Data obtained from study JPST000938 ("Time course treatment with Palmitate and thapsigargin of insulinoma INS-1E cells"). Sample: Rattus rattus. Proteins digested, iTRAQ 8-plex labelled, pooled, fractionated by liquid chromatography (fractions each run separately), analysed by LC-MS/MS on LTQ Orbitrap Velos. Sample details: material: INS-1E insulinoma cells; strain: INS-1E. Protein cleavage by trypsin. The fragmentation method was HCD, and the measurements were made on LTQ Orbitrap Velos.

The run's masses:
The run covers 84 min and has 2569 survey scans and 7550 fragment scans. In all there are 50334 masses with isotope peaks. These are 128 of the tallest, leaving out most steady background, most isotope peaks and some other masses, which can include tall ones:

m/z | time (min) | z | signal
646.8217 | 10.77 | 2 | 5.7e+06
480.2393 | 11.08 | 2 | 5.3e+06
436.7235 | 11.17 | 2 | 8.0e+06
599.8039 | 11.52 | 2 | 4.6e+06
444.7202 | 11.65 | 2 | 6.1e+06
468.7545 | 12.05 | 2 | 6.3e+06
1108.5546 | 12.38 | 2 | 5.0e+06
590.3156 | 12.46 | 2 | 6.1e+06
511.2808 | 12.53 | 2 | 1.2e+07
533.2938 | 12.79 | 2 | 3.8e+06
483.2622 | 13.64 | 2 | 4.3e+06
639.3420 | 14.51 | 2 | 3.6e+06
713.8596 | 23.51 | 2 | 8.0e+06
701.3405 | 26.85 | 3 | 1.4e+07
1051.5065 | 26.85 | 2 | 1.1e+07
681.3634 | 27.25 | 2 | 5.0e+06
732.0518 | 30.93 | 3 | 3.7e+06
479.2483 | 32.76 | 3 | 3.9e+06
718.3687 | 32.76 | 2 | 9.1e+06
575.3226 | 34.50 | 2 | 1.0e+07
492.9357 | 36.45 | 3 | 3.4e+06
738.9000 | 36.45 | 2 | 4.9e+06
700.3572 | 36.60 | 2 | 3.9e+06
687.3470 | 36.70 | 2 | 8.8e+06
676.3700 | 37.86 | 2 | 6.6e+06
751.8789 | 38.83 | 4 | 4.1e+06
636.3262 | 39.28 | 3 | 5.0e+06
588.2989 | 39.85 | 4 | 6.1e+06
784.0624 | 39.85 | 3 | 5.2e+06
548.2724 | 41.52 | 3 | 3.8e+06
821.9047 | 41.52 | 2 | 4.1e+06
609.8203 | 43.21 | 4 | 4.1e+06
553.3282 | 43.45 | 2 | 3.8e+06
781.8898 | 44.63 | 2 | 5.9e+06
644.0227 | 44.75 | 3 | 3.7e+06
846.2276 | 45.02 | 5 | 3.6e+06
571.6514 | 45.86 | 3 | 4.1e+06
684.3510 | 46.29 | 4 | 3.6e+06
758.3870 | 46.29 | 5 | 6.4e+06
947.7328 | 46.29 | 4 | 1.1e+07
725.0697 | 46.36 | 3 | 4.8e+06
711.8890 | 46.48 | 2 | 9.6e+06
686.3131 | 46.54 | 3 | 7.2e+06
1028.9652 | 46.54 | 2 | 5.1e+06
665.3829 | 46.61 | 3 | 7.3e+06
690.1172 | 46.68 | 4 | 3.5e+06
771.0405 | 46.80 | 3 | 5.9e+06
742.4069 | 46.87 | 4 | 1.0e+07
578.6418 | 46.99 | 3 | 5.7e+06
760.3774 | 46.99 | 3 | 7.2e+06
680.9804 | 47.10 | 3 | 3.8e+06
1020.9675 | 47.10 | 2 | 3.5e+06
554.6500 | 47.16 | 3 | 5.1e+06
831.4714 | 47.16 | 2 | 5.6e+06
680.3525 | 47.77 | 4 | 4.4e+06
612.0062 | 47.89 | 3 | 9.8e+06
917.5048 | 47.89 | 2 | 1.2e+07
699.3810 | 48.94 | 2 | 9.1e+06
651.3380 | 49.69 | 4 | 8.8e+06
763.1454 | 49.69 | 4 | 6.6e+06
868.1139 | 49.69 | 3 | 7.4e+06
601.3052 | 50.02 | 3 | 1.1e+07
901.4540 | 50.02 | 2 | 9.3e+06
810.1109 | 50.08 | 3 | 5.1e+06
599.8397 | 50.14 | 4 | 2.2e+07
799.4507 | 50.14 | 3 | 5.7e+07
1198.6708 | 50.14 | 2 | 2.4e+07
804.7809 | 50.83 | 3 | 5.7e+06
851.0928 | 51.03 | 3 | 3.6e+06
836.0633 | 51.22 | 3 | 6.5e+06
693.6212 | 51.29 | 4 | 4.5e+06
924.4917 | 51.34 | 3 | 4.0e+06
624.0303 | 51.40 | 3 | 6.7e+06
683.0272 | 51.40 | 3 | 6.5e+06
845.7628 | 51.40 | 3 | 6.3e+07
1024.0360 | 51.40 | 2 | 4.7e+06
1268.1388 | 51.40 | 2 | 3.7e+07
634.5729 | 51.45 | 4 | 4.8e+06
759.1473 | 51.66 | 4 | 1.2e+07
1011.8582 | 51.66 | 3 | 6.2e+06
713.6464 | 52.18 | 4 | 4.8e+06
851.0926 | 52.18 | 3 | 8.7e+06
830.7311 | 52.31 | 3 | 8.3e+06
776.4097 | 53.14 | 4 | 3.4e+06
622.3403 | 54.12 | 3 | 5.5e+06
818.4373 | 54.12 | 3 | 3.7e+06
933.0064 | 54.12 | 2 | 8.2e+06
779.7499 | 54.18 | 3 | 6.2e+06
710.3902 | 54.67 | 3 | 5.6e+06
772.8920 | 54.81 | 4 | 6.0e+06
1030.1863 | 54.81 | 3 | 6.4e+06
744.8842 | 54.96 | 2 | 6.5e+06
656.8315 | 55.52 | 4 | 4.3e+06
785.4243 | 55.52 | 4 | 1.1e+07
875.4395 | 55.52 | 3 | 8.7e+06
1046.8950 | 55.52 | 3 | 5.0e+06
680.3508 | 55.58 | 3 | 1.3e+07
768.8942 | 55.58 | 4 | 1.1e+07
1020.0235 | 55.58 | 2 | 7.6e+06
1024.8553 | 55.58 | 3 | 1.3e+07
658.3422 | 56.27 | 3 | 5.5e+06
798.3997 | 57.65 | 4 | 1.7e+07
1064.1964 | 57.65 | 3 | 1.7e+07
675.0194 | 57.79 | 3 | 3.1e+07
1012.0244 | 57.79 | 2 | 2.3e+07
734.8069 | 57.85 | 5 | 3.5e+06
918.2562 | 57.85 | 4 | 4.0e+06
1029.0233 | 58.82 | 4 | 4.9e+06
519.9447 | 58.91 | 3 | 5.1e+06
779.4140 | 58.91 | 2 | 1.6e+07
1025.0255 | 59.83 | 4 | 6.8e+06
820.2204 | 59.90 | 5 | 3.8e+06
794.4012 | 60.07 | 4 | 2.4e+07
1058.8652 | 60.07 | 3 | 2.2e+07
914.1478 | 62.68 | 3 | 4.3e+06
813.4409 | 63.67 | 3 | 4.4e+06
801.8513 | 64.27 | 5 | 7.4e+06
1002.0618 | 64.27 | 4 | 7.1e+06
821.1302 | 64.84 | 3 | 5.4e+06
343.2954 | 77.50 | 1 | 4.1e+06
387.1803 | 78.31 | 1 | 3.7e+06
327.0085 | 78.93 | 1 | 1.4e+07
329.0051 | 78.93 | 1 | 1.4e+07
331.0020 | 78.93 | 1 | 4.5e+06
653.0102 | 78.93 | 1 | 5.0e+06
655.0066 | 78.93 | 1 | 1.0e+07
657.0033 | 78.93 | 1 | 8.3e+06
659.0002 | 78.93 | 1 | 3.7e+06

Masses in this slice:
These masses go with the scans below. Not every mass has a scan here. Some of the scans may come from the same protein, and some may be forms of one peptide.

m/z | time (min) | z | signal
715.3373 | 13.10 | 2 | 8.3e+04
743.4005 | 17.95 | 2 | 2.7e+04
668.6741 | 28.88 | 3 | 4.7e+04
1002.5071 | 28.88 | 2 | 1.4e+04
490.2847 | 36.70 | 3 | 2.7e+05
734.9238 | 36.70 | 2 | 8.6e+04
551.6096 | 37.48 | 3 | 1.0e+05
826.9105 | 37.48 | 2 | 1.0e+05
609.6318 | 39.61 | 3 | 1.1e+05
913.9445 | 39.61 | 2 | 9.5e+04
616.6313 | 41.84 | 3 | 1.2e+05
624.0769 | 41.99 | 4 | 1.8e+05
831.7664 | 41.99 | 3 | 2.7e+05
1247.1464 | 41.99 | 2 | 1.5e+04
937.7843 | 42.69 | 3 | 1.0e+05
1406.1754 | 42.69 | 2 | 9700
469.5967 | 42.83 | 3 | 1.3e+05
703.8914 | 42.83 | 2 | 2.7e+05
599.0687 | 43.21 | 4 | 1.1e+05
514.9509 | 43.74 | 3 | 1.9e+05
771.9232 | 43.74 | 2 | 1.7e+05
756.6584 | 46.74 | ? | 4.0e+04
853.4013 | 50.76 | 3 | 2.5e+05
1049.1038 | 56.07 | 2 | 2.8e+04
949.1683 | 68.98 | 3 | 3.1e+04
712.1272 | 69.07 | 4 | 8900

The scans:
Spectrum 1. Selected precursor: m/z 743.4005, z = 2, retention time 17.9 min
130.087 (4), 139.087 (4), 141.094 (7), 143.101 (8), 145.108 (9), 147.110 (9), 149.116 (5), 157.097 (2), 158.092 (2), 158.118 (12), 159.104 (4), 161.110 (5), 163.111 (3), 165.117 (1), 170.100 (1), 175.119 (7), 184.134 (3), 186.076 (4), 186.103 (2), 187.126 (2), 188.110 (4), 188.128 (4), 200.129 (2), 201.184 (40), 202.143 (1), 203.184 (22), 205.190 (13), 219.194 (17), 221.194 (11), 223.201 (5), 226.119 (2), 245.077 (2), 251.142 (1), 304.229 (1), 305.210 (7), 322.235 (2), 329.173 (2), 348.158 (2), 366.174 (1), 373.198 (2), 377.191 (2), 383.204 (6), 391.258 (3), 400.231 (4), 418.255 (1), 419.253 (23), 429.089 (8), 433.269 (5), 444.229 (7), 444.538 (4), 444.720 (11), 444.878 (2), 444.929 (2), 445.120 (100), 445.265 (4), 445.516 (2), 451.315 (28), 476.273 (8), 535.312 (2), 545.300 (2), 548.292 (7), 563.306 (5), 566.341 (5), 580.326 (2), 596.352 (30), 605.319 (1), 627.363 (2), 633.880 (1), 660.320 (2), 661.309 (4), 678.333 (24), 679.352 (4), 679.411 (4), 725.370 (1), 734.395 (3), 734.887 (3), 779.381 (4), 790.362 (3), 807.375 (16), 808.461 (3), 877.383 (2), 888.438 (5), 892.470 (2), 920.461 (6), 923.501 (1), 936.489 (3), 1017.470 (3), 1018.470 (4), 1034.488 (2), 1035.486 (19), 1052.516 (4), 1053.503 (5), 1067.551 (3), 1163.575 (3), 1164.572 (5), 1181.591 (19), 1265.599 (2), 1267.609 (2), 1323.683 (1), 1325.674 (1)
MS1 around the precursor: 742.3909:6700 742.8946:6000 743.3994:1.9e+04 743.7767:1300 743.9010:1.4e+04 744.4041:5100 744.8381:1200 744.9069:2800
Rank 1: (itraq8)-NGSDELDK(itraq8)
P(correct): 99%
Alternative assignments: none found
Fragment assignments: 451.315 (y1+), 566.341 (y2+), 808.461 (y4+), 923.501 (y5+), 1067.551 (y7+), 419.253 (b1+), 476.273 (b2+), 563.306 (b3+), 678.333 (b4+), 807.375 (b5+), 920.461 (b6+), 1035.486 (b7+), 545.300 (b3-H2O+), 660.320 (b4-H2O+), 661.309 (b4-NH3+), 1017.470 (b7-H2O+), 1018.470 (b7-NH3+), 391.258 (a1+), 535.312 (a3+), 779.381 (a5+), 892.470 (a6+), 734.395 (p-H2O++), 734.887 (p-NH3++), 305.210 (intact tag)

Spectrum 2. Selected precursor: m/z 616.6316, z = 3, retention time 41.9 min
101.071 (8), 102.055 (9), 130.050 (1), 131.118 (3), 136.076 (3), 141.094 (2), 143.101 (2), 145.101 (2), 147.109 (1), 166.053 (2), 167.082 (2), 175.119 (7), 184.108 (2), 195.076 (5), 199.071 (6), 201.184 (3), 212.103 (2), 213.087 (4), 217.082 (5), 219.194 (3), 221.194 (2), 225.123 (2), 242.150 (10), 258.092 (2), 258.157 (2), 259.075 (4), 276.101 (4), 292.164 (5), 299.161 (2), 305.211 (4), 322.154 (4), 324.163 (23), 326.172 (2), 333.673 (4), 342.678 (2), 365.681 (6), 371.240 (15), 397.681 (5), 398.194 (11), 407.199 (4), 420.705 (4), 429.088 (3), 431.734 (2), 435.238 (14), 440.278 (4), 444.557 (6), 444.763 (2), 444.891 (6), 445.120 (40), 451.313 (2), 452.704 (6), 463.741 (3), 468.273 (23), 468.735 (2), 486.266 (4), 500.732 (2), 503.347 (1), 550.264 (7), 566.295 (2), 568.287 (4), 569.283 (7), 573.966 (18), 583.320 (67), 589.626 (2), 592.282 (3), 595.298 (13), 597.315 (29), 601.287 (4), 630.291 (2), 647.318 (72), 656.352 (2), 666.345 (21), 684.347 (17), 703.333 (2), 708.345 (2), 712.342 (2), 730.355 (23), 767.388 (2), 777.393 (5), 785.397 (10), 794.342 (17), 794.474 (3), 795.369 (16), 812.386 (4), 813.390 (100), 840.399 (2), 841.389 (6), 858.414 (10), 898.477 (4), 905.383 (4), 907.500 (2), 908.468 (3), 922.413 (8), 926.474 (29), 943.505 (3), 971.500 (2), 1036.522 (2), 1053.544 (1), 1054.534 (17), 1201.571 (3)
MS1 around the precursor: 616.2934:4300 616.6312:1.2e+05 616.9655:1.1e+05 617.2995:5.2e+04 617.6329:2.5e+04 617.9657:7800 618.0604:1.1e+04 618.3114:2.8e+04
Rank 1: (itraq8)-YESELQM(ox)PDIM(ox)R
P(correct): 99%
Alternative assignments: none found
Fragment assignments: 175.119 (y1+), 322.154 (y2+), 435.238 (y3+), 550.264 (y4+), 647.318 (y5+), 324.163 (y5++), 397.681 (y6++), 922.413 (y7+), 468.273 (b1+), 597.315 (b2+), 684.347 (b3+), 813.390 (b4+), 926.474 (b5+), 1054.534 (b6+), 1201.571 (b7+), 258.157 (y2-CH4SO+), 371.240 (y3-CH4SO+), 486.266 (y4-CH4SO+), 583.320 (y5-CH4SO+), 630.291 (y5-NH3+), 292.164 (y5-CH4SO++), 730.355 (y6-CH4SO+), 365.681 (y6-CH4SO++), 858.414 (y7-CH4SO+), 905.383 (y7-NH3+), 452.704 (y7-H2O++), 971.500 (y8-CH4SO+), 666.345 (b3-H2O+), 908.468 (b5-H2O+), 1036.522 (b6-H2O+), 440.278 (a1+), 656.352 (a3+), 785.397 (a4+), 898.477 (a5+), 595.298 (p-CH4SO+++), 199.071 (internal ES-H2O), 213.087 (internal PD), 217.082 (internal ES), 242.150 (internal LQ), 276.101 (internal QM(ox)), 326.172 (internal PDI), 101.071 (Q immonium), 102.055 (E immonium), 136.076 (Y immonium), 305.211 (intact tag)

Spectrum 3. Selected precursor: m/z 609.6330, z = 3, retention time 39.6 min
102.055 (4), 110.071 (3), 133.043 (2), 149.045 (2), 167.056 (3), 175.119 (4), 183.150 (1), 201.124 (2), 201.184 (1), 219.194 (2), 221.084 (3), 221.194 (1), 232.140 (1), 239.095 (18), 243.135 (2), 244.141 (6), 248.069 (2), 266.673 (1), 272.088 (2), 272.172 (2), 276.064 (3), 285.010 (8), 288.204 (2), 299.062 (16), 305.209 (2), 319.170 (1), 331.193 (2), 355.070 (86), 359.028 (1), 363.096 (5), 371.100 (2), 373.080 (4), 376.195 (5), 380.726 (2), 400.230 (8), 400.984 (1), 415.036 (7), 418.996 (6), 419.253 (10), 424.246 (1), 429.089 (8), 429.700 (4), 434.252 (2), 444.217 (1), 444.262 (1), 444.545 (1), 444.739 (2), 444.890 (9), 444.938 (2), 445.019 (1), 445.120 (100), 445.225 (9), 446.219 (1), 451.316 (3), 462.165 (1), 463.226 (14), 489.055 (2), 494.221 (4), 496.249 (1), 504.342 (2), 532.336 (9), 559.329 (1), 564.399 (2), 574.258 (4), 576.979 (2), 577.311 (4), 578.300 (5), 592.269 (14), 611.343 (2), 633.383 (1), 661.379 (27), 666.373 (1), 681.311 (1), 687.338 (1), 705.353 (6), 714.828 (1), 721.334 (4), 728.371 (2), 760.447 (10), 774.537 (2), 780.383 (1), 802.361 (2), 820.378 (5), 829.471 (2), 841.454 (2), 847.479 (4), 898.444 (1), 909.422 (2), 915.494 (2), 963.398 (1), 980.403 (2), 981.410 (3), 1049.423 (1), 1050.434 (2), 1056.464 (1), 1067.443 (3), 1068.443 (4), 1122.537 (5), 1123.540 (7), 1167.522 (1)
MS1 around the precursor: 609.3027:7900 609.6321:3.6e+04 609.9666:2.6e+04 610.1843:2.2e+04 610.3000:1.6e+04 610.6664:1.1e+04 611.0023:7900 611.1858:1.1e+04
Rank 1: (itraq8)-NLEVSC(cam)DLESGGSR
P(correct): 99%
Alternative assignments: none found
Fragment assignments: 175.119 (y1+), 319.170 (y3+), 376.195 (y4+), 463.226 (y5+), 592.269 (y6+), 705.353 (y7+), 820.378 (y8+), 980.403 (y9+), 1067.443 (y10+), 419.253 (b1+), 532.336 (b2+), 661.379 (b3+), 760.447 (b4+), 847.479 (b5+), 1122.537 (b7+), 244.141 (y2-H2O+), 574.258 (y6-H2O+), 687.338 (y7-H2O+), 802.361 (y8-H2O+), 963.398 (y9-NH3+), 1049.423 (y10-H2O+), 829.471 (b5-H2O+), 504.342 (a2+), 633.383 (a3+), 363.096 (internal SC(cam)D), 462.165 (internal VSC(cam)D), 102.055 (E immonium), 133.043 (C(cam) immonium), 305.209 (intact tag), 981.410 (y9+ isotope), 1050.434 (y10-H2O+ isotope), 1123.540 (b7+ isotope)

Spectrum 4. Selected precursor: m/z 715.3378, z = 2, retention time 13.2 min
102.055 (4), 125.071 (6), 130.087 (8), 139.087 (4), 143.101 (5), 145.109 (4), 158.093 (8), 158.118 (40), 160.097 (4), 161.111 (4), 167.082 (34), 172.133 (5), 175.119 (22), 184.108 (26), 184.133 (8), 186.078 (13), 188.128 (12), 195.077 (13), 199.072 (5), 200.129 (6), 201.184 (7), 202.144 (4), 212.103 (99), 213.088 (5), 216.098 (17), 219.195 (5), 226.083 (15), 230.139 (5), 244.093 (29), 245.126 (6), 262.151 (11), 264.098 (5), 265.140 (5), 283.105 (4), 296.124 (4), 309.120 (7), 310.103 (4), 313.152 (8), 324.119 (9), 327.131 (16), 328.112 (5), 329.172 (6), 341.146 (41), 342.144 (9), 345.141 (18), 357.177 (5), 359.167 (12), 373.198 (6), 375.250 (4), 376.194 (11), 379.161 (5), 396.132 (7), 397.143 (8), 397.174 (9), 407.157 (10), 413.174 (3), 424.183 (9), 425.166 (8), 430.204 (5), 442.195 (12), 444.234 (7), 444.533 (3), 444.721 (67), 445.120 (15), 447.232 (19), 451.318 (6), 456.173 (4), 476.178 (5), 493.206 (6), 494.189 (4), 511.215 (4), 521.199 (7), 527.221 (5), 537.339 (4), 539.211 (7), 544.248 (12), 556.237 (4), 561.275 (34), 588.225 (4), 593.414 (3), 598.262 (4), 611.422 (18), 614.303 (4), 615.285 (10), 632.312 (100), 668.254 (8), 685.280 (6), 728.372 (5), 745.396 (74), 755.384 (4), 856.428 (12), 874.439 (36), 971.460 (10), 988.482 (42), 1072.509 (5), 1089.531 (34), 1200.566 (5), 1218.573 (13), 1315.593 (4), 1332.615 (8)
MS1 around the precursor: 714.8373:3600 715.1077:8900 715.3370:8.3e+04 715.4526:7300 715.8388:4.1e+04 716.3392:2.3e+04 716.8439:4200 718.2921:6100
Rank 1: no confident match

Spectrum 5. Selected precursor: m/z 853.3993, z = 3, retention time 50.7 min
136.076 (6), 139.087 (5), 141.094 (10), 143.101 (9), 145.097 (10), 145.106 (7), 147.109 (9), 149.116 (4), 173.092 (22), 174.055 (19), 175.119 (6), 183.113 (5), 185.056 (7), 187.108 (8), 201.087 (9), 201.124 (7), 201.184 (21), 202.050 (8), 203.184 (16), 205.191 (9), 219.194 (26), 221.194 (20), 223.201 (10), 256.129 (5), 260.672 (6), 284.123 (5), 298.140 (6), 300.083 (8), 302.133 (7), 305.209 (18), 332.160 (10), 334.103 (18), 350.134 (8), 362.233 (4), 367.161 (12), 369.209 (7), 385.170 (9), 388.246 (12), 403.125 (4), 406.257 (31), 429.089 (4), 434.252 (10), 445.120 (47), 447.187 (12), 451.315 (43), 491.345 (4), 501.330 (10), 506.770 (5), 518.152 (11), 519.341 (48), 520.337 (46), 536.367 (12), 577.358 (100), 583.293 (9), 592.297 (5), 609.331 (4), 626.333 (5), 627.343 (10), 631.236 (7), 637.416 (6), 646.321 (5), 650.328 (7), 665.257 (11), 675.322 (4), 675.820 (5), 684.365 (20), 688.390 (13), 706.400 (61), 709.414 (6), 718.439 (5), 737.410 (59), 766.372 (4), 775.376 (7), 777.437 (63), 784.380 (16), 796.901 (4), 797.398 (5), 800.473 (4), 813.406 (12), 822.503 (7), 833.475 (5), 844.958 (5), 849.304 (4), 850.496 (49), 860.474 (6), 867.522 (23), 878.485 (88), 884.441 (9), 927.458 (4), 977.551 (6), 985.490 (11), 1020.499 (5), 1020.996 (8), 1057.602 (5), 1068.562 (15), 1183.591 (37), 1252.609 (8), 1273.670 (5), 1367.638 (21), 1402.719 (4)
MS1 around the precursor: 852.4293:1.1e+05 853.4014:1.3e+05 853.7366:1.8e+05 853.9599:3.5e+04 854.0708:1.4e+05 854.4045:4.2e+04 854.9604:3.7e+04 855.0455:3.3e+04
Rank 1: unassigned

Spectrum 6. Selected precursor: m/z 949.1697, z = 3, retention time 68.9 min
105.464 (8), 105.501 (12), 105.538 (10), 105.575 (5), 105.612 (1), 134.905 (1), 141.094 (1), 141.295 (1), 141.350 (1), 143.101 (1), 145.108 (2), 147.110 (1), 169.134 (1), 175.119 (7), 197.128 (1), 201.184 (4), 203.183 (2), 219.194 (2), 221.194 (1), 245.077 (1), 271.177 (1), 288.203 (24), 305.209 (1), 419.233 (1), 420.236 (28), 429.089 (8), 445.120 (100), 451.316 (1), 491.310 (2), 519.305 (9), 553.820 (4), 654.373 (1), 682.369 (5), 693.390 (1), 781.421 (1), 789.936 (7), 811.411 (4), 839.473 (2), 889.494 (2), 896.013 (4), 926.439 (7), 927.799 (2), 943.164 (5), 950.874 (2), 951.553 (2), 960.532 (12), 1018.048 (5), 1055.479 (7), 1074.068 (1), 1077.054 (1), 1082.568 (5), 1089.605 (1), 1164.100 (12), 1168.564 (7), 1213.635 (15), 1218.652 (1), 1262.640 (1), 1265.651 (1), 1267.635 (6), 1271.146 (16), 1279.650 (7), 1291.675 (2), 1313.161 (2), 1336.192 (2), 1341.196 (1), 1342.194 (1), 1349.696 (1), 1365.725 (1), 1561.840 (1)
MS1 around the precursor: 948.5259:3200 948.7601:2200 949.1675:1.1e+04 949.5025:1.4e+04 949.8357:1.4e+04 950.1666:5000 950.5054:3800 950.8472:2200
Rank 1: (itraq8)-DVYEDELVPVFETVGRIYELR
P(correct): 99%
Alternative assignments: none found
Fragment assignments: 175.119 (y1+), 288.203 (y2+), 693.390 (y5+), 553.820 (y9++), 789.936 (y13++), 839.473 (y14++), 896.013 (y15++), 960.532 (y16++), 1018.048 (y17++), 1082.568 (y18++), 1164.100 (y19++), 1213.635 (y20++), 420.236 (b1+), 519.305 (b2+), 682.369 (b3+), 811.411 (b4+), 926.439 (b5+), 1055.479 (b6+), 1168.564 (b7+), 1267.635 (b8+), 1077.054 (b16++), 1279.650 (b19++), 1336.192 (b20++), 271.177 (y2-NH3+), 889.494 (y7-NH3+), 1089.605 (y9-NH3+), 1218.652 (y10-NH3+), 1365.725 (y11-NH3+), 1561.840 (y13-NH3+), 781.421 (y13-NH3++), 1271.146 (b19-NH3++), 491.310 (a2+), 654.373 (a3+), 943.164 (p-H2O+++), 169.134 (internal VP-CO), 197.128 (internal VP), 245.077 (internal ED), 305.209 (intact tag)

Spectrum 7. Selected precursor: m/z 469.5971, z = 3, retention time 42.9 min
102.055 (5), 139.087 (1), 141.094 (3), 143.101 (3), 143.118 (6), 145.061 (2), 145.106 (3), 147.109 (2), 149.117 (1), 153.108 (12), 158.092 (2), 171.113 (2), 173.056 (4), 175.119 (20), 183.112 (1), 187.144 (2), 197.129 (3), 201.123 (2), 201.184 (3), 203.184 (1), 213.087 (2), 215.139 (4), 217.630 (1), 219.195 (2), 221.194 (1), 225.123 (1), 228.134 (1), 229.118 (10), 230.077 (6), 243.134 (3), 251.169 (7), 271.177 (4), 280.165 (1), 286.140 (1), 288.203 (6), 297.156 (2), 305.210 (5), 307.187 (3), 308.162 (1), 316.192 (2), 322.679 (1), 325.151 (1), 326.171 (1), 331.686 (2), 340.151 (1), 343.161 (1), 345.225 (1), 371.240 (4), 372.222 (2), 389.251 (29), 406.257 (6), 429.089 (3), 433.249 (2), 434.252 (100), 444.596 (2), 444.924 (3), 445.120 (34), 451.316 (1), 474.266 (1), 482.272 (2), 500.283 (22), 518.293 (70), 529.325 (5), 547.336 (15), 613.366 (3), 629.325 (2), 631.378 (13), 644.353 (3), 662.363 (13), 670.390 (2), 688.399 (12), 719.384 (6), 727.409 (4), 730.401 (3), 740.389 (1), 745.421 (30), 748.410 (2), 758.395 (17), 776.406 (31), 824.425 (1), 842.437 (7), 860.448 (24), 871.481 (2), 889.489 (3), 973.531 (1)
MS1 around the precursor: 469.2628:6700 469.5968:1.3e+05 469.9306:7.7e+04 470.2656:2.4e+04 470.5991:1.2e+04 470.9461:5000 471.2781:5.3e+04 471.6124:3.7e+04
Rank 1: (itraq8)-EIDGGLETIR
P(correct): 99%
Alternative assignments: none found
Fragment assignments: 175.119 (y1+), 288.203 (y2+), 389.251 (y3+), 518.293 (y4+), 631.378 (y5+), 316.192 (y5++), 688.399 (y6+), 745.421 (y7+), 860.448 (y8+), 973.531 (y9+), 434.252 (b1+), 547.336 (b2+), 662.363 (b3+), 719.384 (b4+), 776.406 (b5+), 889.489 (b6+), 158.092 (y1-NH3+), 271.177 (y2-NH3+), 371.240 (y3-H2O+), 372.222 (y3-NH3+), 500.283 (y4-H2O+), 613.366 (y5-H2O+), 307.187 (y5-H2O++), 670.390 (y6-H2O+), 727.409 (y7-H2O+), 842.437 (y8-H2O+), 529.325 (b2-H2O+), 644.353 (b3-H2O+), 758.395 (b5-H2O+), 871.481 (b6-H2O+), 406.257 (a1+), 748.410 (a5+), 143.118 (internal GL-CO), 145.061 (internal DG-CO), 171.113 (internal GL), 173.056 (internal DG), 187.144 (internal TI-CO), 197.129 (internal TI-H2O), 201.123 (internal ID-CO), 215.139 (internal TI), 225.123 (internal LE-H2O), 228.134 (internal GGL), 229.118 (internal ID), 230.077 (internal DGG), 243.134 (internal LE), 286.140 (internal IDG), 343.161 (internal IDGG), 102.055 (E immonium), 305.210 (intact tag)

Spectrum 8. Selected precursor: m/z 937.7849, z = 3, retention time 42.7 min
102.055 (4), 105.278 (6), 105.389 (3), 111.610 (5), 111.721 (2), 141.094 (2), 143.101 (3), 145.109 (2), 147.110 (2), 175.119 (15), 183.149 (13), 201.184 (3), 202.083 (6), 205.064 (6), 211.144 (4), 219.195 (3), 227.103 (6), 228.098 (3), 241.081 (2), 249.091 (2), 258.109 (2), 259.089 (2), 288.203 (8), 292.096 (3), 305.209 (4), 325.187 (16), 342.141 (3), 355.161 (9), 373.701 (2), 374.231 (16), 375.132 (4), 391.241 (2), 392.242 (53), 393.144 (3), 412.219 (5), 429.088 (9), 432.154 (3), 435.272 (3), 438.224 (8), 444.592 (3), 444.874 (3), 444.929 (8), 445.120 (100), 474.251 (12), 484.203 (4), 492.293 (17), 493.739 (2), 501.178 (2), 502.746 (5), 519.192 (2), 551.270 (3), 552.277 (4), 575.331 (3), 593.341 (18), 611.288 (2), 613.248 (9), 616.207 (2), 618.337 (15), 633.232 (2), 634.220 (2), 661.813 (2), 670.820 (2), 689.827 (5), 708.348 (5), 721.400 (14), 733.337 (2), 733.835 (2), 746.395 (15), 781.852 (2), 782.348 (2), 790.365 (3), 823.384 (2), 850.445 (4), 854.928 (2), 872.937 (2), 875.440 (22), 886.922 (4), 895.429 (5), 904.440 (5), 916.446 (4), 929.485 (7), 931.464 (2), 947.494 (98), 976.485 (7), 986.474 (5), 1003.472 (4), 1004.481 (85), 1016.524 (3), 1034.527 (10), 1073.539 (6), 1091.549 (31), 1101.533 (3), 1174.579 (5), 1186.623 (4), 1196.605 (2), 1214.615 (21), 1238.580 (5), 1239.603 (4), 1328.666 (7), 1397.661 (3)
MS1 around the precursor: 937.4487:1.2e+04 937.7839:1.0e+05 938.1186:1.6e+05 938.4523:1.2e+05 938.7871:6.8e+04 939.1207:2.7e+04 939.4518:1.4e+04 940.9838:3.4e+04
Rank 1: (itraq8)-SPEQEEPINSGTM(ox)GSPEQTGFIR
P(correct): 99%
Alternative assignments: none found
Fragment assignments: 175.119 (y1+), 288.203 (y2+), 435.272 (y3+), 492.293 (y4+), 593.341 (y5+), 721.400 (y6+), 850.445 (y7+), 947.494 (y8+), 474.251 (y8++), 1034.527 (y9+), 1091.549 (y10+), 1238.580 (y11+), 904.440 (y17++), 392.242 (b1+), 618.337 (b3+), 746.395 (b4+), 875.440 (b5+), 1004.481 (b6+), 1101.533 (b7+), 1214.615 (b8+), 1328.666 (b9+), 575.331 (y5-H2O+), 929.485 (y8-H2O+), 1016.524 (y9-H2O+), 1073.539 (y10-H2O+), 1174.579 (y11-CH4SO+), 611.288 (y11-NH3++), 661.813 (y12-NH3++), 689.827 (y13-H2O++), 733.337 (y14-H2O++), 733.835 (y14-NH3++), 790.365 (y15-H2O++), 895.429 (y17-H2O++), 986.474 (b6-H2O+), 1196.605 (b8-H2O+), 976.485 (a6+), 1186.623 (a8+), 916.446 (p-CH4SO+++), 183.149 (internal PI-CO), 202.083 (internal NS), 205.064 (internal M(ox)G), 211.144 (internal PI), 227.103 (internal PE), 241.081 (internal EE-H2O), 249.091 (internal TM(ox)), 258.109 (internal EQ), 259.089 (internal EE), 292.096 (internal M(ox)GS), 325.187 (internal PIN), 355.161 (internal PEQ), 393.144 (internal SGTM(ox)), 412.219 (internal PINS), 484.203 (internal PEQE), 613.248 (internal PEQEE), 102.055 (E immonium), 305.209 (intact tag), 1239.603 (y11+ isotope)

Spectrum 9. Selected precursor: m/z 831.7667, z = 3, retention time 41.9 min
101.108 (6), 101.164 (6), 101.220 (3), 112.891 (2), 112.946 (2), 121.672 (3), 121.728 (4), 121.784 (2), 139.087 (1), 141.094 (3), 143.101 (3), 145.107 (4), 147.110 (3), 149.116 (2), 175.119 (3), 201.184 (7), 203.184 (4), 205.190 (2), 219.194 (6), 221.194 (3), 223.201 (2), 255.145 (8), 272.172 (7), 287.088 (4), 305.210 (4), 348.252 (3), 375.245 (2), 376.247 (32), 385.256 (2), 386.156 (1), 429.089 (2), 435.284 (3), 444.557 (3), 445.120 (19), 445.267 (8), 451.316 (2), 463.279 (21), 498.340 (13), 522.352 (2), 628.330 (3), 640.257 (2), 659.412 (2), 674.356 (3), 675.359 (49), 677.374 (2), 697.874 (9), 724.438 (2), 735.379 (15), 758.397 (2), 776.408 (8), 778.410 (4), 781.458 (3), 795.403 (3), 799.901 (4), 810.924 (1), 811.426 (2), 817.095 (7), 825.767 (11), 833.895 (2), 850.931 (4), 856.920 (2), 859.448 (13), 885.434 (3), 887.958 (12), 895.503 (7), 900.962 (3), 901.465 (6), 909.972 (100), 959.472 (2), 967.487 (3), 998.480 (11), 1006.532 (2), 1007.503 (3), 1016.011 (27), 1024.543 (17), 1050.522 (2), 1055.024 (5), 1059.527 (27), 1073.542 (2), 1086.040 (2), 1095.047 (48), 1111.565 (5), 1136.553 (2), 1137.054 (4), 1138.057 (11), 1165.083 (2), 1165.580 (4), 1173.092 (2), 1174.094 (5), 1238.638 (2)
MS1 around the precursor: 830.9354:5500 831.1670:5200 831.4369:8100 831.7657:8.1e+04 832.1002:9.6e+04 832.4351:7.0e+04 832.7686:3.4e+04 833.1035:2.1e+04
Rank 1: (itraq8)-ASPDTPPERVDENGPELLPR
P(correct): 99%
Alternative assignments: none found
Fragment assignments: 175.119 (y1+), 272.172 (y2+), 385.256 (y3+), 498.340 (y4+), 724.438 (y6+), 781.458 (y7+), 895.503 (y8+), 1024.543 (y9+), 1238.638 (y11+), 697.874 (y12++), 810.924 (y14++), 859.448 (y15++), 909.972 (y16++), 967.487 (y17++), 1016.011 (y18++), 1059.527 (y19++), 376.247 (b1+), 463.279 (b2+), 675.359 (b4+), 776.408 (b5+), 628.330 (b9++), 735.379 (b11++), 799.901 (b12++), 856.920 (b13++), 885.434 (b14++), 998.480 (b16++), 1055.024 (b17++), 1111.565 (b18++), 255.145 (y2-NH3+), 1006.532 (y9-H2O+), 850.931 (y15-NH3++), 900.962 (y16-H2O++), 901.465 (y16-NH3++), 1050.522 (y19-H2O++), 445.267 (b2-H2O+), 758.397 (b5-H2O+), 348.252 (a1+), 435.284 (a2+), 825.767 (p-H2O+++), 305.210 (intact tag), 811.426 (y14++ isotope)

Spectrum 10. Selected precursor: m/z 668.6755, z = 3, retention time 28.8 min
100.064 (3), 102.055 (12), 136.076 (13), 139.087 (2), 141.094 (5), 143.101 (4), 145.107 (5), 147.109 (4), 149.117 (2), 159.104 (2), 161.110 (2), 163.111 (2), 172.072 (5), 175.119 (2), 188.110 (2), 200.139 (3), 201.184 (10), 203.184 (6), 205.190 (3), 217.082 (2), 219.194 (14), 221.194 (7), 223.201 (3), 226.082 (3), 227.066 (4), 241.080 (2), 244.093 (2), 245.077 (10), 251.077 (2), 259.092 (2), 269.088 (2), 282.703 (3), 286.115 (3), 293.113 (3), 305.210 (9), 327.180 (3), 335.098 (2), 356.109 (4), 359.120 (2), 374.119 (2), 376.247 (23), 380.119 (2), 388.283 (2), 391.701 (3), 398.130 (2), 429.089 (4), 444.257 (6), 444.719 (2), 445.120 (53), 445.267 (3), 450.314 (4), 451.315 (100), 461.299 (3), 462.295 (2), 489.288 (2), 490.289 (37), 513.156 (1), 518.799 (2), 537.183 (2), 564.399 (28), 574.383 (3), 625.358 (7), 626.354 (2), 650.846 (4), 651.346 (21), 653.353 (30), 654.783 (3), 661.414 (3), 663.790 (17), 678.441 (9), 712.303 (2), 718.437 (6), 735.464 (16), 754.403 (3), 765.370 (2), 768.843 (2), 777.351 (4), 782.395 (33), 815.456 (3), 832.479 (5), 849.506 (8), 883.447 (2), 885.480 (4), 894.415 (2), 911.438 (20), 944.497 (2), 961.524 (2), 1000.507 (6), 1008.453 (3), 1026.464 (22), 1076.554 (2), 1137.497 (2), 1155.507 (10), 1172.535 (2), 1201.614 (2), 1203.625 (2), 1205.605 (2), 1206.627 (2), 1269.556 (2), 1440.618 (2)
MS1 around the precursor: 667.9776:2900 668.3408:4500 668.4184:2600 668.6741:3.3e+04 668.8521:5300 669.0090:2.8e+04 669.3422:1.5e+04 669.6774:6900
Rank 1: (itraq8)-ANYEEDENGNIK(itraq8)
P(correct): 99%
Alternative assignments: none found
Fragment assignments: 451.315 (y1+), 564.399 (y2+), 282.703 (y2++), 678.441 (y3+), 735.464 (y4+), 849.506 (y5+), 376.247 (b1+), 490.289 (b2+), 653.353 (b3+), 782.395 (b4+), 911.438 (b5+), 1026.464 (b6+), 1155.507 (b7+), 1269.556 (b8+), 1440.618 (b10+), 661.414 (y3-NH3+), 718.437 (y4-NH3+), 832.479 (y5-NH3+), 961.524 (y6-NH3+), 1076.554 (y7-NH3+), 765.370 (b4-NH3+), 894.415 (b5-NH3+), 1008.453 (b6-H2O+), 1137.497 (b7-H2O+), 462.295 (a2+), 625.358 (a3+), 754.403 (a4+), 883.447 (a5+), 172.072 (internal NG), 217.082 (internal ED-CO), 226.082 (internal EN-H2O), 227.066 (internal ED-H2O), 241.080 (internal EE-H2O), 244.093 (internal EN), 245.077 (internal ED), 259.092 (internal EE), 286.115 (internal NGN), 293.113 (internal YE), 356.109 (internal EED-H2O), 359.120 (internal DEN), 374.119 (internal EED), 537.183 (internal YEED), 102.055 (E immonium), 136.076 (Y immonium), 305.210 (intact tag), 626.354 (a3+ isotope)

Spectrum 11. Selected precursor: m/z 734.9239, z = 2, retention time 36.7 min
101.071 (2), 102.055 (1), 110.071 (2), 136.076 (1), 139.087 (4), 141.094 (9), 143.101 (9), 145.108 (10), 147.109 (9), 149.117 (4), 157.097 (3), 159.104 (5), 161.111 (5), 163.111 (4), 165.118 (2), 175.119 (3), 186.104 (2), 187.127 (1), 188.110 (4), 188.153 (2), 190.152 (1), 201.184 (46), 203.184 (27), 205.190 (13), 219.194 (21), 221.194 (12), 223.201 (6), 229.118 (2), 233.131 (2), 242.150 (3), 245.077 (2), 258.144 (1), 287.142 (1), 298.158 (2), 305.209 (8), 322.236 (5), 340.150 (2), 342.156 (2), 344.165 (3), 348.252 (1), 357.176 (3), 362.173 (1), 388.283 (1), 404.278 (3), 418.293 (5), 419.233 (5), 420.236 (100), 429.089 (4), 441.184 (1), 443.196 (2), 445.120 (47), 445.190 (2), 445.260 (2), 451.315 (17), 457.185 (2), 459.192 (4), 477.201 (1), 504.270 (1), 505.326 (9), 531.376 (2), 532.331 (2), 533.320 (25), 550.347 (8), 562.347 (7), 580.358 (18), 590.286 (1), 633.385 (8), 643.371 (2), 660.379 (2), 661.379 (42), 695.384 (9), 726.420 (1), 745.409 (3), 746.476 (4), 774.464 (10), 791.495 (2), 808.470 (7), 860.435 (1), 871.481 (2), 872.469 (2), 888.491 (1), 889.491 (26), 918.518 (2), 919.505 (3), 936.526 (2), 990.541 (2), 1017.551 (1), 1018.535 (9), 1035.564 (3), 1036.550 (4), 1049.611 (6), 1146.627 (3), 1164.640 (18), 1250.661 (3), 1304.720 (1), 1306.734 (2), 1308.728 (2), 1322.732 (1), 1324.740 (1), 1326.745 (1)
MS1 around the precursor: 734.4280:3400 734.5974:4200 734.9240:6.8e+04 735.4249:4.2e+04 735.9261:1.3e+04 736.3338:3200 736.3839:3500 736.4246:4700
Rank 1: (itraq8)-DLQLDEK(itraq8)
P(correct): 99%
Alternative assignments: none found
Fragment assignments: 451.315 (y1+), 580.358 (y2+), 695.384 (y3+), 808.470 (y4+), 936.526 (y5+), 1049.611 (y6+), 420.236 (b1+), 533.320 (b2+), 661.379 (b3+), 774.464 (b4+), 889.491 (b5+), 1018.535 (b6+), 562.347 (y2-H2O+), 918.518 (y5-H2O+), 919.505 (y5-NH3+), 643.371 (b3-H2O+), 871.481 (b5-H2O+), 872.469 (b5-NH3+), 505.326 (a2+), 633.385 (a3+), 746.476 (a4+), 990.541 (a6+), 229.118 (internal LD), 242.150 (internal LQ), 245.077 (internal DE), 357.176 (internal QLD), 101.071 (Q immonium), 102.055 (E immonium), 305.209 (intact tag)

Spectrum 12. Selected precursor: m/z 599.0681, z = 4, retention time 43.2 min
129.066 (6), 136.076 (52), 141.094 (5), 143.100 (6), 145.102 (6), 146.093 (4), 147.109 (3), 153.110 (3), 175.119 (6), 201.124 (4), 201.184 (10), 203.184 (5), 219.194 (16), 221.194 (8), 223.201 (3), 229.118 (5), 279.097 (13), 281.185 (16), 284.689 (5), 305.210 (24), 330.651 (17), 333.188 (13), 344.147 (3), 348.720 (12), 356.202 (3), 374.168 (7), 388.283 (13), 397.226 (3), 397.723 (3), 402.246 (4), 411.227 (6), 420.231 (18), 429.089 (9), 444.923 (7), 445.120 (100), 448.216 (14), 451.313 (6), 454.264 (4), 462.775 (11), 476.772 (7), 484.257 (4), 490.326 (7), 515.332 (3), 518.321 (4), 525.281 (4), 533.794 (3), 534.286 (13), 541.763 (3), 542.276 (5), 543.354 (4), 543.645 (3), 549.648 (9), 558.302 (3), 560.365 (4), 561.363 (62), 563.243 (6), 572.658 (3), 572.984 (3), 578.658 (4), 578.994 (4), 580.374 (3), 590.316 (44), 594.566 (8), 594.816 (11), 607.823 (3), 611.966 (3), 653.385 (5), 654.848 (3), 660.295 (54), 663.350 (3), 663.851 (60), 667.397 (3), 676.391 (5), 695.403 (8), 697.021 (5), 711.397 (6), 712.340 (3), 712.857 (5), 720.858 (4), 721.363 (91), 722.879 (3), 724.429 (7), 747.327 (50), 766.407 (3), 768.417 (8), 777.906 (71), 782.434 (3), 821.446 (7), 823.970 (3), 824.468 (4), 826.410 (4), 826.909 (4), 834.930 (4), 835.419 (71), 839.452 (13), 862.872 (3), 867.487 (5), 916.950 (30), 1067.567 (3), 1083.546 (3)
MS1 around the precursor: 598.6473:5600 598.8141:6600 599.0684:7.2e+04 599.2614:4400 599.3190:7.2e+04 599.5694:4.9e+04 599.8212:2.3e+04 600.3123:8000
Rank 1: AGK(itraq8)YDLDFK(itraq8)SPDDASR
P(correct): 99%
Alternative assignments: none found
Fragment assignments: 175.119 (y1+), 333.188 (y3+), 448.216 (y4+), 563.243 (y5+), 660.295 (y6+), 330.651 (y6++), 747.327 (y7+), 374.168 (y7++), 590.316 (y8++), 663.851 (y9++), 721.363 (y10++), 777.906 (y11++), 835.419 (y12++), 916.950 (y13++), 129.066 (b2+), 561.363 (b3+), 281.185 (b3++), 724.429 (b4+), 839.452 (b5+), 420.231 (b5++), 476.772 (b6++), 1067.567 (b7+), 534.286 (b7++), 607.823 (b8++), 823.970 (b9++), 549.648 (b9+++), 867.487 (b10++), 578.658 (b10+++), 654.848 (y9-H2O++), 712.857 (y10-NH3++), 826.410 (y12-H2O++), 826.909 (y12-NH3++), 543.354 (b3-H2O+), 821.446 (b5-H2O+), 411.227 (b5-H2O++), 525.281 (b7-H2O++), 594.566 (p-H2O++++), 594.816 (p-NH3++++), 201.124 (internal DL-CO), 229.118 (internal DL), 279.097 (internal YD), 344.147 (internal DLD), 490.326 (internal GK(itraq8)), 580.374 (internal FK(itraq8)), 653.385 (internal GK(itraq8)Y), 695.403 (internal DFK(itraq8)), 711.397 (internal K(itraq8)YD), 768.417 (internal GK(itraq8)YD), 782.434 (internal DFK(itraq8)S), 136.076 (Y immonium), 305.210 (intact tag), 578.994 (b10+++ isotope), 824.468 (b9++ isotope)

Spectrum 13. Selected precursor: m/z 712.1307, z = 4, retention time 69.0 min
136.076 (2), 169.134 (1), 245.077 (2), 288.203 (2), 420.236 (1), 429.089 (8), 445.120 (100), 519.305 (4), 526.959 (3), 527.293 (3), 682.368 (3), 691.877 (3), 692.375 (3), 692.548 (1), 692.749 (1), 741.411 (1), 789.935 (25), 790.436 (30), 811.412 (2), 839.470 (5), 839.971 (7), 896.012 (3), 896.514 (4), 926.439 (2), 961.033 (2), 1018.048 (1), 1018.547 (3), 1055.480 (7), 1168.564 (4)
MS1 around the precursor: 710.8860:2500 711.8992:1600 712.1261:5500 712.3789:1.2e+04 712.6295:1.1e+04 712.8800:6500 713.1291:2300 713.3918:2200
The same neutral mass as scan 6, at another charge and at about the same time. Recurring here: scan 6's b5+, b6+, b7+, y2+, y13++, y14++, y15++ and y17++.
Rank 1: (itraq8)-DVYEDELVPVFETVGRIYELR
P(correct): 99%
Alternative assignments: none found
Fragment assignments: 288.203 (y2+), 691.877 (y11++), 741.411 (y12++), 789.935 (y13++), 526.959 (y13+++), 839.470 (y14++), 896.012 (y15++), 1018.048 (y17++), 420.236 (b1+), 519.305 (b2+), 682.368 (b3+), 811.412 (b4+), 926.439 (b5+), 1055.480 (b6+), 1168.564 (b7+), 136.076 (Y immonium), 527.293 (y13+++ isotope), 692.375 (y11++ isotope), 790.436 (y13++ isotope), 839.971 (y14++ isotope), 896.514 (y15++ isotope), 1018.547 (y17++ isotope)

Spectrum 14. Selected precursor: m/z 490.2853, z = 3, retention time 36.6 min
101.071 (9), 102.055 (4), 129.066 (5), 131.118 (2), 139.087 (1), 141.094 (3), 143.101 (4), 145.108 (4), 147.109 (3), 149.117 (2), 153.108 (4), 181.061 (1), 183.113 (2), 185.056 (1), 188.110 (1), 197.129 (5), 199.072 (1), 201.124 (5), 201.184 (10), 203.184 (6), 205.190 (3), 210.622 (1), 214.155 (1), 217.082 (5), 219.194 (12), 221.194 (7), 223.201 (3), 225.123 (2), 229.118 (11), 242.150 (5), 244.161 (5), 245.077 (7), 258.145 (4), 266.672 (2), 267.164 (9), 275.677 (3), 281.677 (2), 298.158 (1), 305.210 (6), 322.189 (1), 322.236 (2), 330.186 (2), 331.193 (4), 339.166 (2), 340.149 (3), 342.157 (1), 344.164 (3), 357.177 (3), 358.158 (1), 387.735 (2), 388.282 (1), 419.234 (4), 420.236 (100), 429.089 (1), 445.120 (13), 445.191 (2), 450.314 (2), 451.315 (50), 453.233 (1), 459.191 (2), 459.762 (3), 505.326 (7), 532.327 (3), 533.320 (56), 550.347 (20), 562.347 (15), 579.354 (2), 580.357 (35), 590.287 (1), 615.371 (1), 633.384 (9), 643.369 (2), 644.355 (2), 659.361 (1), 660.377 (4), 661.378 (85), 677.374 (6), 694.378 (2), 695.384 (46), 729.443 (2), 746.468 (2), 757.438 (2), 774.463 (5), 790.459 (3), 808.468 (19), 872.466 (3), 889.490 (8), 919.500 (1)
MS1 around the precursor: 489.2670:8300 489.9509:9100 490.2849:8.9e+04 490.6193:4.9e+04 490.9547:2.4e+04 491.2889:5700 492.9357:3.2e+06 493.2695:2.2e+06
The same neutral mass as scan 11, in a different charge state and at about the same time. Recurring here: scan 11's b2+, b3+, b4+, b5+, y1+, y2+, y3+ and y4+.
Rank 1: (itraq8)-DLQLDEK(itraq8)
P(correct): 99%
Alternative assignments: none found
Fragment assignments: 451.315 (y1+), 580.357 (y2+), 695.384 (y3+), 808.468 (y4+), 420.236 (b1+), 533.320 (b2+), 661.378 (b3+), 774.463 (b4+), 889.490 (b5+), 562.347 (y2-H2O+), 281.677 (y2-H2O++), 677.374 (y3-H2O+), 790.459 (y4-H2O+), 919.500 (y5-NH3+), 459.762 (y5-H2O++), 643.369 (b3-H2O+), 644.355 (b3-NH3+), 757.438 (b4-NH3+), 872.466 (b5-NH3+), 505.326 (a2+), 633.384 (a3+), 746.468 (a4+), 201.124 (internal LD-CO), 214.155 (internal LQ-CO), 217.082 (internal DE-CO), 229.118 (internal LD), 242.150 (internal LQ), 245.077 (internal DE), 340.149 (internal LDE-H2O), 357.177 (internal QLD), 358.158 (internal LDE), 101.071 (Q immonium), 102.055 (E immonium), 305.210 (intact tag)

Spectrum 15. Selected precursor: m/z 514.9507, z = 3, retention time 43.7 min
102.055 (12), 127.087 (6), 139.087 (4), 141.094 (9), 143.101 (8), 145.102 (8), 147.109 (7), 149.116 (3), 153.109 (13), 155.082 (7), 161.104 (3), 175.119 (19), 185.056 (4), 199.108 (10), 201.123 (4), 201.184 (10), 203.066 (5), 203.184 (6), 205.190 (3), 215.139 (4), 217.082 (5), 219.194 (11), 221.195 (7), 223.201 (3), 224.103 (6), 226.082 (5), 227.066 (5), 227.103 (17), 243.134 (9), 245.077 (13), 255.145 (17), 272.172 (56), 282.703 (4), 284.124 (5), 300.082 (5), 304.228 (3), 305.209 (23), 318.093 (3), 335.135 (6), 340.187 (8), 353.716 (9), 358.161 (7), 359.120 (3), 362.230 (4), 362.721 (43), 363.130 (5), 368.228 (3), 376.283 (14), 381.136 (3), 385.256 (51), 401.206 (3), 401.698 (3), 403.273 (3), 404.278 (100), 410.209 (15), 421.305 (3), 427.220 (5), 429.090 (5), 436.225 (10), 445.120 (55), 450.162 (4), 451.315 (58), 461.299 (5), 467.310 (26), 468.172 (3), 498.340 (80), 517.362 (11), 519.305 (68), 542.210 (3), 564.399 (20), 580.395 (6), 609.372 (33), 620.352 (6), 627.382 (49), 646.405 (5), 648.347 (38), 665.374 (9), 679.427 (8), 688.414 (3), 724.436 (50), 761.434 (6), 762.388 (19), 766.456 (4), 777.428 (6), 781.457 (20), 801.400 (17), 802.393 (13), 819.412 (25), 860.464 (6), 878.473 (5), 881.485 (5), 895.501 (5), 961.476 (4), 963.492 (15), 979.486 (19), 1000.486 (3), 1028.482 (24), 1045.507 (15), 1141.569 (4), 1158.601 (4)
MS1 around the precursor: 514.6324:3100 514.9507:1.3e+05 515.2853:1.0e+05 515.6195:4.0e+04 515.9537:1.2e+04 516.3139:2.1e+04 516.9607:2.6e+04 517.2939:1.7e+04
Compared with scan 9, the neutral mass is about 950.45 Da lighter. The peaks in common include scan 9's y1+, y2+, y3+, y4+, y6+, y7+ and y8+.
Rank 1: (itraq8)-VDENGPELLPR
P(correct): 99%
Alternative assignments: none found
Fragment assignments: 175.119 (y1+), 272.172 (y2+), 385.256 (y3+), 498.340 (y4+), 627.382 (y5+), 724.436 (y6+), 362.721 (y6++), 781.457 (y7+), 895.501 (y8+), 404.278 (b1+), 519.305 (b2+), 648.347 (b3+), 762.388 (b4+), 819.412 (b5+), 1045.507 (b7+), 1158.601 (b8+), 255.145 (y2-NH3+), 368.228 (y3-NH3+), 609.372 (y5-H2O+), 353.716 (y6-H2O++), 878.473 (y8-NH3+), 801.400 (b5-H2O+), 802.393 (b5-NH3+), 1028.482 (b7-NH3+), 1141.569 (b8-NH3+), 376.283 (a1+), 620.352 (a3+), 127.087 (internal GP-CO), 155.082 (internal GP), 199.108 (internal PE-CO), 215.139 (internal EL-CO), 217.082 (internal DE-CO), 227.066 (internal DE-H2O), 227.103 (internal PE), 243.134 (internal EL), 245.077 (internal DE), 284.124 (internal GPE), 340.187 (internal PEL), 359.120 (internal DEN), 102.055 (E immonium), 305.209 (intact tag)

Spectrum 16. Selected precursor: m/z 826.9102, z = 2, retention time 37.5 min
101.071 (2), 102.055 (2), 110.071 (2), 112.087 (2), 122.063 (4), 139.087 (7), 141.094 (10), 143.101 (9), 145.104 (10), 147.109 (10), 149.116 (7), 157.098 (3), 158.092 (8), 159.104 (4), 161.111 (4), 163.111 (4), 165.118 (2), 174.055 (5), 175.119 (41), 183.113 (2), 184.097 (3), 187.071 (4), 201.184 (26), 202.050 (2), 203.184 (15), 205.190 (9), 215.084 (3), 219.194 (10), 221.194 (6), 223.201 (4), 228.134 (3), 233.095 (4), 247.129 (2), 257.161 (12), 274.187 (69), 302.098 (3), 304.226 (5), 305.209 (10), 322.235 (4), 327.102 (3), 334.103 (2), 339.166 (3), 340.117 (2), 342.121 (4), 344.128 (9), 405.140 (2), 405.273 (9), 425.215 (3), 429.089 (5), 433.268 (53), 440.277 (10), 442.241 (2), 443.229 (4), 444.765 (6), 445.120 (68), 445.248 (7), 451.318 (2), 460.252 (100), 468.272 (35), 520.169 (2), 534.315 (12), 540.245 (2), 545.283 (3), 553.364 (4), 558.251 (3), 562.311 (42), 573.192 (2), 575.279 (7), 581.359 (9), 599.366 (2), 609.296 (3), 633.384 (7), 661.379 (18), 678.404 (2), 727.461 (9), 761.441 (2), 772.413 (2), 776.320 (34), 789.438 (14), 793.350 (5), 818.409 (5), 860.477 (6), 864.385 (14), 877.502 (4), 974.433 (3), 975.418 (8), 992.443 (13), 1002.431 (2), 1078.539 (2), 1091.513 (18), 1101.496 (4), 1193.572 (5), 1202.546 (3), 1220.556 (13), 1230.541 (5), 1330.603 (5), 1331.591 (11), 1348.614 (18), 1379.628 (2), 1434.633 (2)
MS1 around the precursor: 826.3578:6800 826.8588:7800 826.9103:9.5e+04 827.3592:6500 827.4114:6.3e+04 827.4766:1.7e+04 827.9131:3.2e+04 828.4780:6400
Rank 1: (itraq8)-QEVQAW(diox)DGEVR
P(correct): 90%
Alternative assignments: none found
Fragment assignments: 175.119 (y1+), 274.187 (y2+), 460.252 (y4+), 575.279 (y5+), 793.350 (y6+), 864.385 (y7+), 992.443 (y8+), 1091.513 (y9+), 1220.556 (y10+), 433.268 (b1+), 562.311 (b2+), 661.379 (b3+), 789.438 (b4+), 860.477 (b5+), 1078.539 (b6+), 1193.572 (b7+), 1379.628 (b9+), 158.092 (y1-NH3+), 257.161 (y2-NH3+), 442.241 (y4-H2O+), 443.229 (y4-NH3+), 558.251 (y5-NH3+), 776.320 (y6-NH3+), 974.433 (y8-H2O+), 975.418 (y8-NH3+), 1202.546 (y10-H2O+), 545.283 (b2-NH3+), 772.413 (b4-NH3+), 405.273 (a1+), 534.315 (a2+), 633.384 (a3+), 761.441 (a4+), 818.409 (p-NH3++), 187.071 (internal GE), 228.134 (internal VQ), 302.098 (internal DGE), 334.103 (internal W(diox)D), 405.140 (internal AW(diox)D), 520.169 (internal W(diox)DGE), 101.071 (Q immonium), 102.055 (E immonium), 112.087 (R-NH3 immonium), 305.209 (intact tag)

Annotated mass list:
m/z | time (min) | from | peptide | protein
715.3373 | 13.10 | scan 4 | no label | -
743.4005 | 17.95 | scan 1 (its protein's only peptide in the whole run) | (itraq8)-NGSDELDK(itraq8) | Ktn1 (rests on one peptide)
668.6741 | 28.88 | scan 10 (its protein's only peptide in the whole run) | (itraq8)-ANYEEDENGNIK(itraq8) | Mphosph6 (rests on one peptide)
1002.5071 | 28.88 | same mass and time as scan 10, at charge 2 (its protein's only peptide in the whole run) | (itraq8)-ANYEEDENGNIK(itraq8) | Mphosph6 (rests on one peptide)
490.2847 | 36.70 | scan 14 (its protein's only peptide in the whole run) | (itraq8)-DLQLDEK(itraq8) | Ralgapa1 (rests on one peptide)
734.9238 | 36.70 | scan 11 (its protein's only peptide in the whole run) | (itraq8)-DLQLDEK(itraq8) | Ralgapa1 (rests on one peptide)
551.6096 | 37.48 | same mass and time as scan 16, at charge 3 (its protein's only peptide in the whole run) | (itraq8)-QEVQAW(diox)DGEVR | Usp5 (rests on one peptide)
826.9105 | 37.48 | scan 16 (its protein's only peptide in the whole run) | (itraq8)-QEVQAW(diox)DGEVR | Usp5 (rests on one peptide)
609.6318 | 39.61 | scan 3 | (itraq8)-NLEVSC(cam)DLESGGSR | Tnks1bp1
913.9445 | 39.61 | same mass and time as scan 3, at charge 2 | (itraq8)-NLEVSC(cam)DLESGGSR | Tnks1bp1
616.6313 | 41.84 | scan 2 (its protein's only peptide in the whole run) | (itraq8)-YESELQM(ox)PDIM(ox)R | Naa30 (rests on one peptide)
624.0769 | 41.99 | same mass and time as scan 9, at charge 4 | (itraq8)-ASPDTPPERVDENGPELLPR | Gcn1
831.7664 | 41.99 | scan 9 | (itraq8)-ASPDTPPERVDENGPELLPR | Gcn1
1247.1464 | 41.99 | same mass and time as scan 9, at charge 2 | (itraq8)-ASPDTPPERVDENGPELLPR | Gcn1
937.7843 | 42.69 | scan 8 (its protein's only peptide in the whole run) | (itraq8)-SPEQEEPINSGTM(ox)GSPEQTGFIR | Parp10 (rests on one peptide)
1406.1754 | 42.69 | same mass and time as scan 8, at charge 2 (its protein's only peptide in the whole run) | (itraq8)-SPEQEEPINSGTM(ox)GSPEQTGFIR | Parp10 (rests on one peptide)
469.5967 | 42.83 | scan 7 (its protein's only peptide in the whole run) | (itraq8)-EIDGGLETIR | Etfb (rests on one peptide)
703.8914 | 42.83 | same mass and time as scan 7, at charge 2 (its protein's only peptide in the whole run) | (itraq8)-EIDGGLETIR | Etfb (rests on one peptide)
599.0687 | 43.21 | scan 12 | AGK(itraq8)YDLDFK(itraq8)SPDDASR | Eno1
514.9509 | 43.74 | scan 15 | (itraq8)-VDENGPELLPR | Gcn1
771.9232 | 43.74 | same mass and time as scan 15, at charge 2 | (itraq8)-VDENGPELLPR | Gcn1
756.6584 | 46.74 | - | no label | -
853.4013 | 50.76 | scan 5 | no label | -
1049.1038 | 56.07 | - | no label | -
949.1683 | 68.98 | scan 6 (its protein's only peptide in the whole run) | (itraq8)-DVYEDELVPVFETVGRIYELR | Rbm47 (rests on one peptide)
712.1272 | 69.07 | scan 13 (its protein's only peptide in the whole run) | (itraq8)-DVYEDELVPVFETVGRIYELR | Rbm47 (rests on one peptide)

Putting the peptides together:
- Scans 9 and 15: 2 peptides of Stalled ribosome sensor GCN1 (Gcn1, F1LRI5, Rattus norvegicus). These scans cover residues 1018-1037 of its 2671 residues.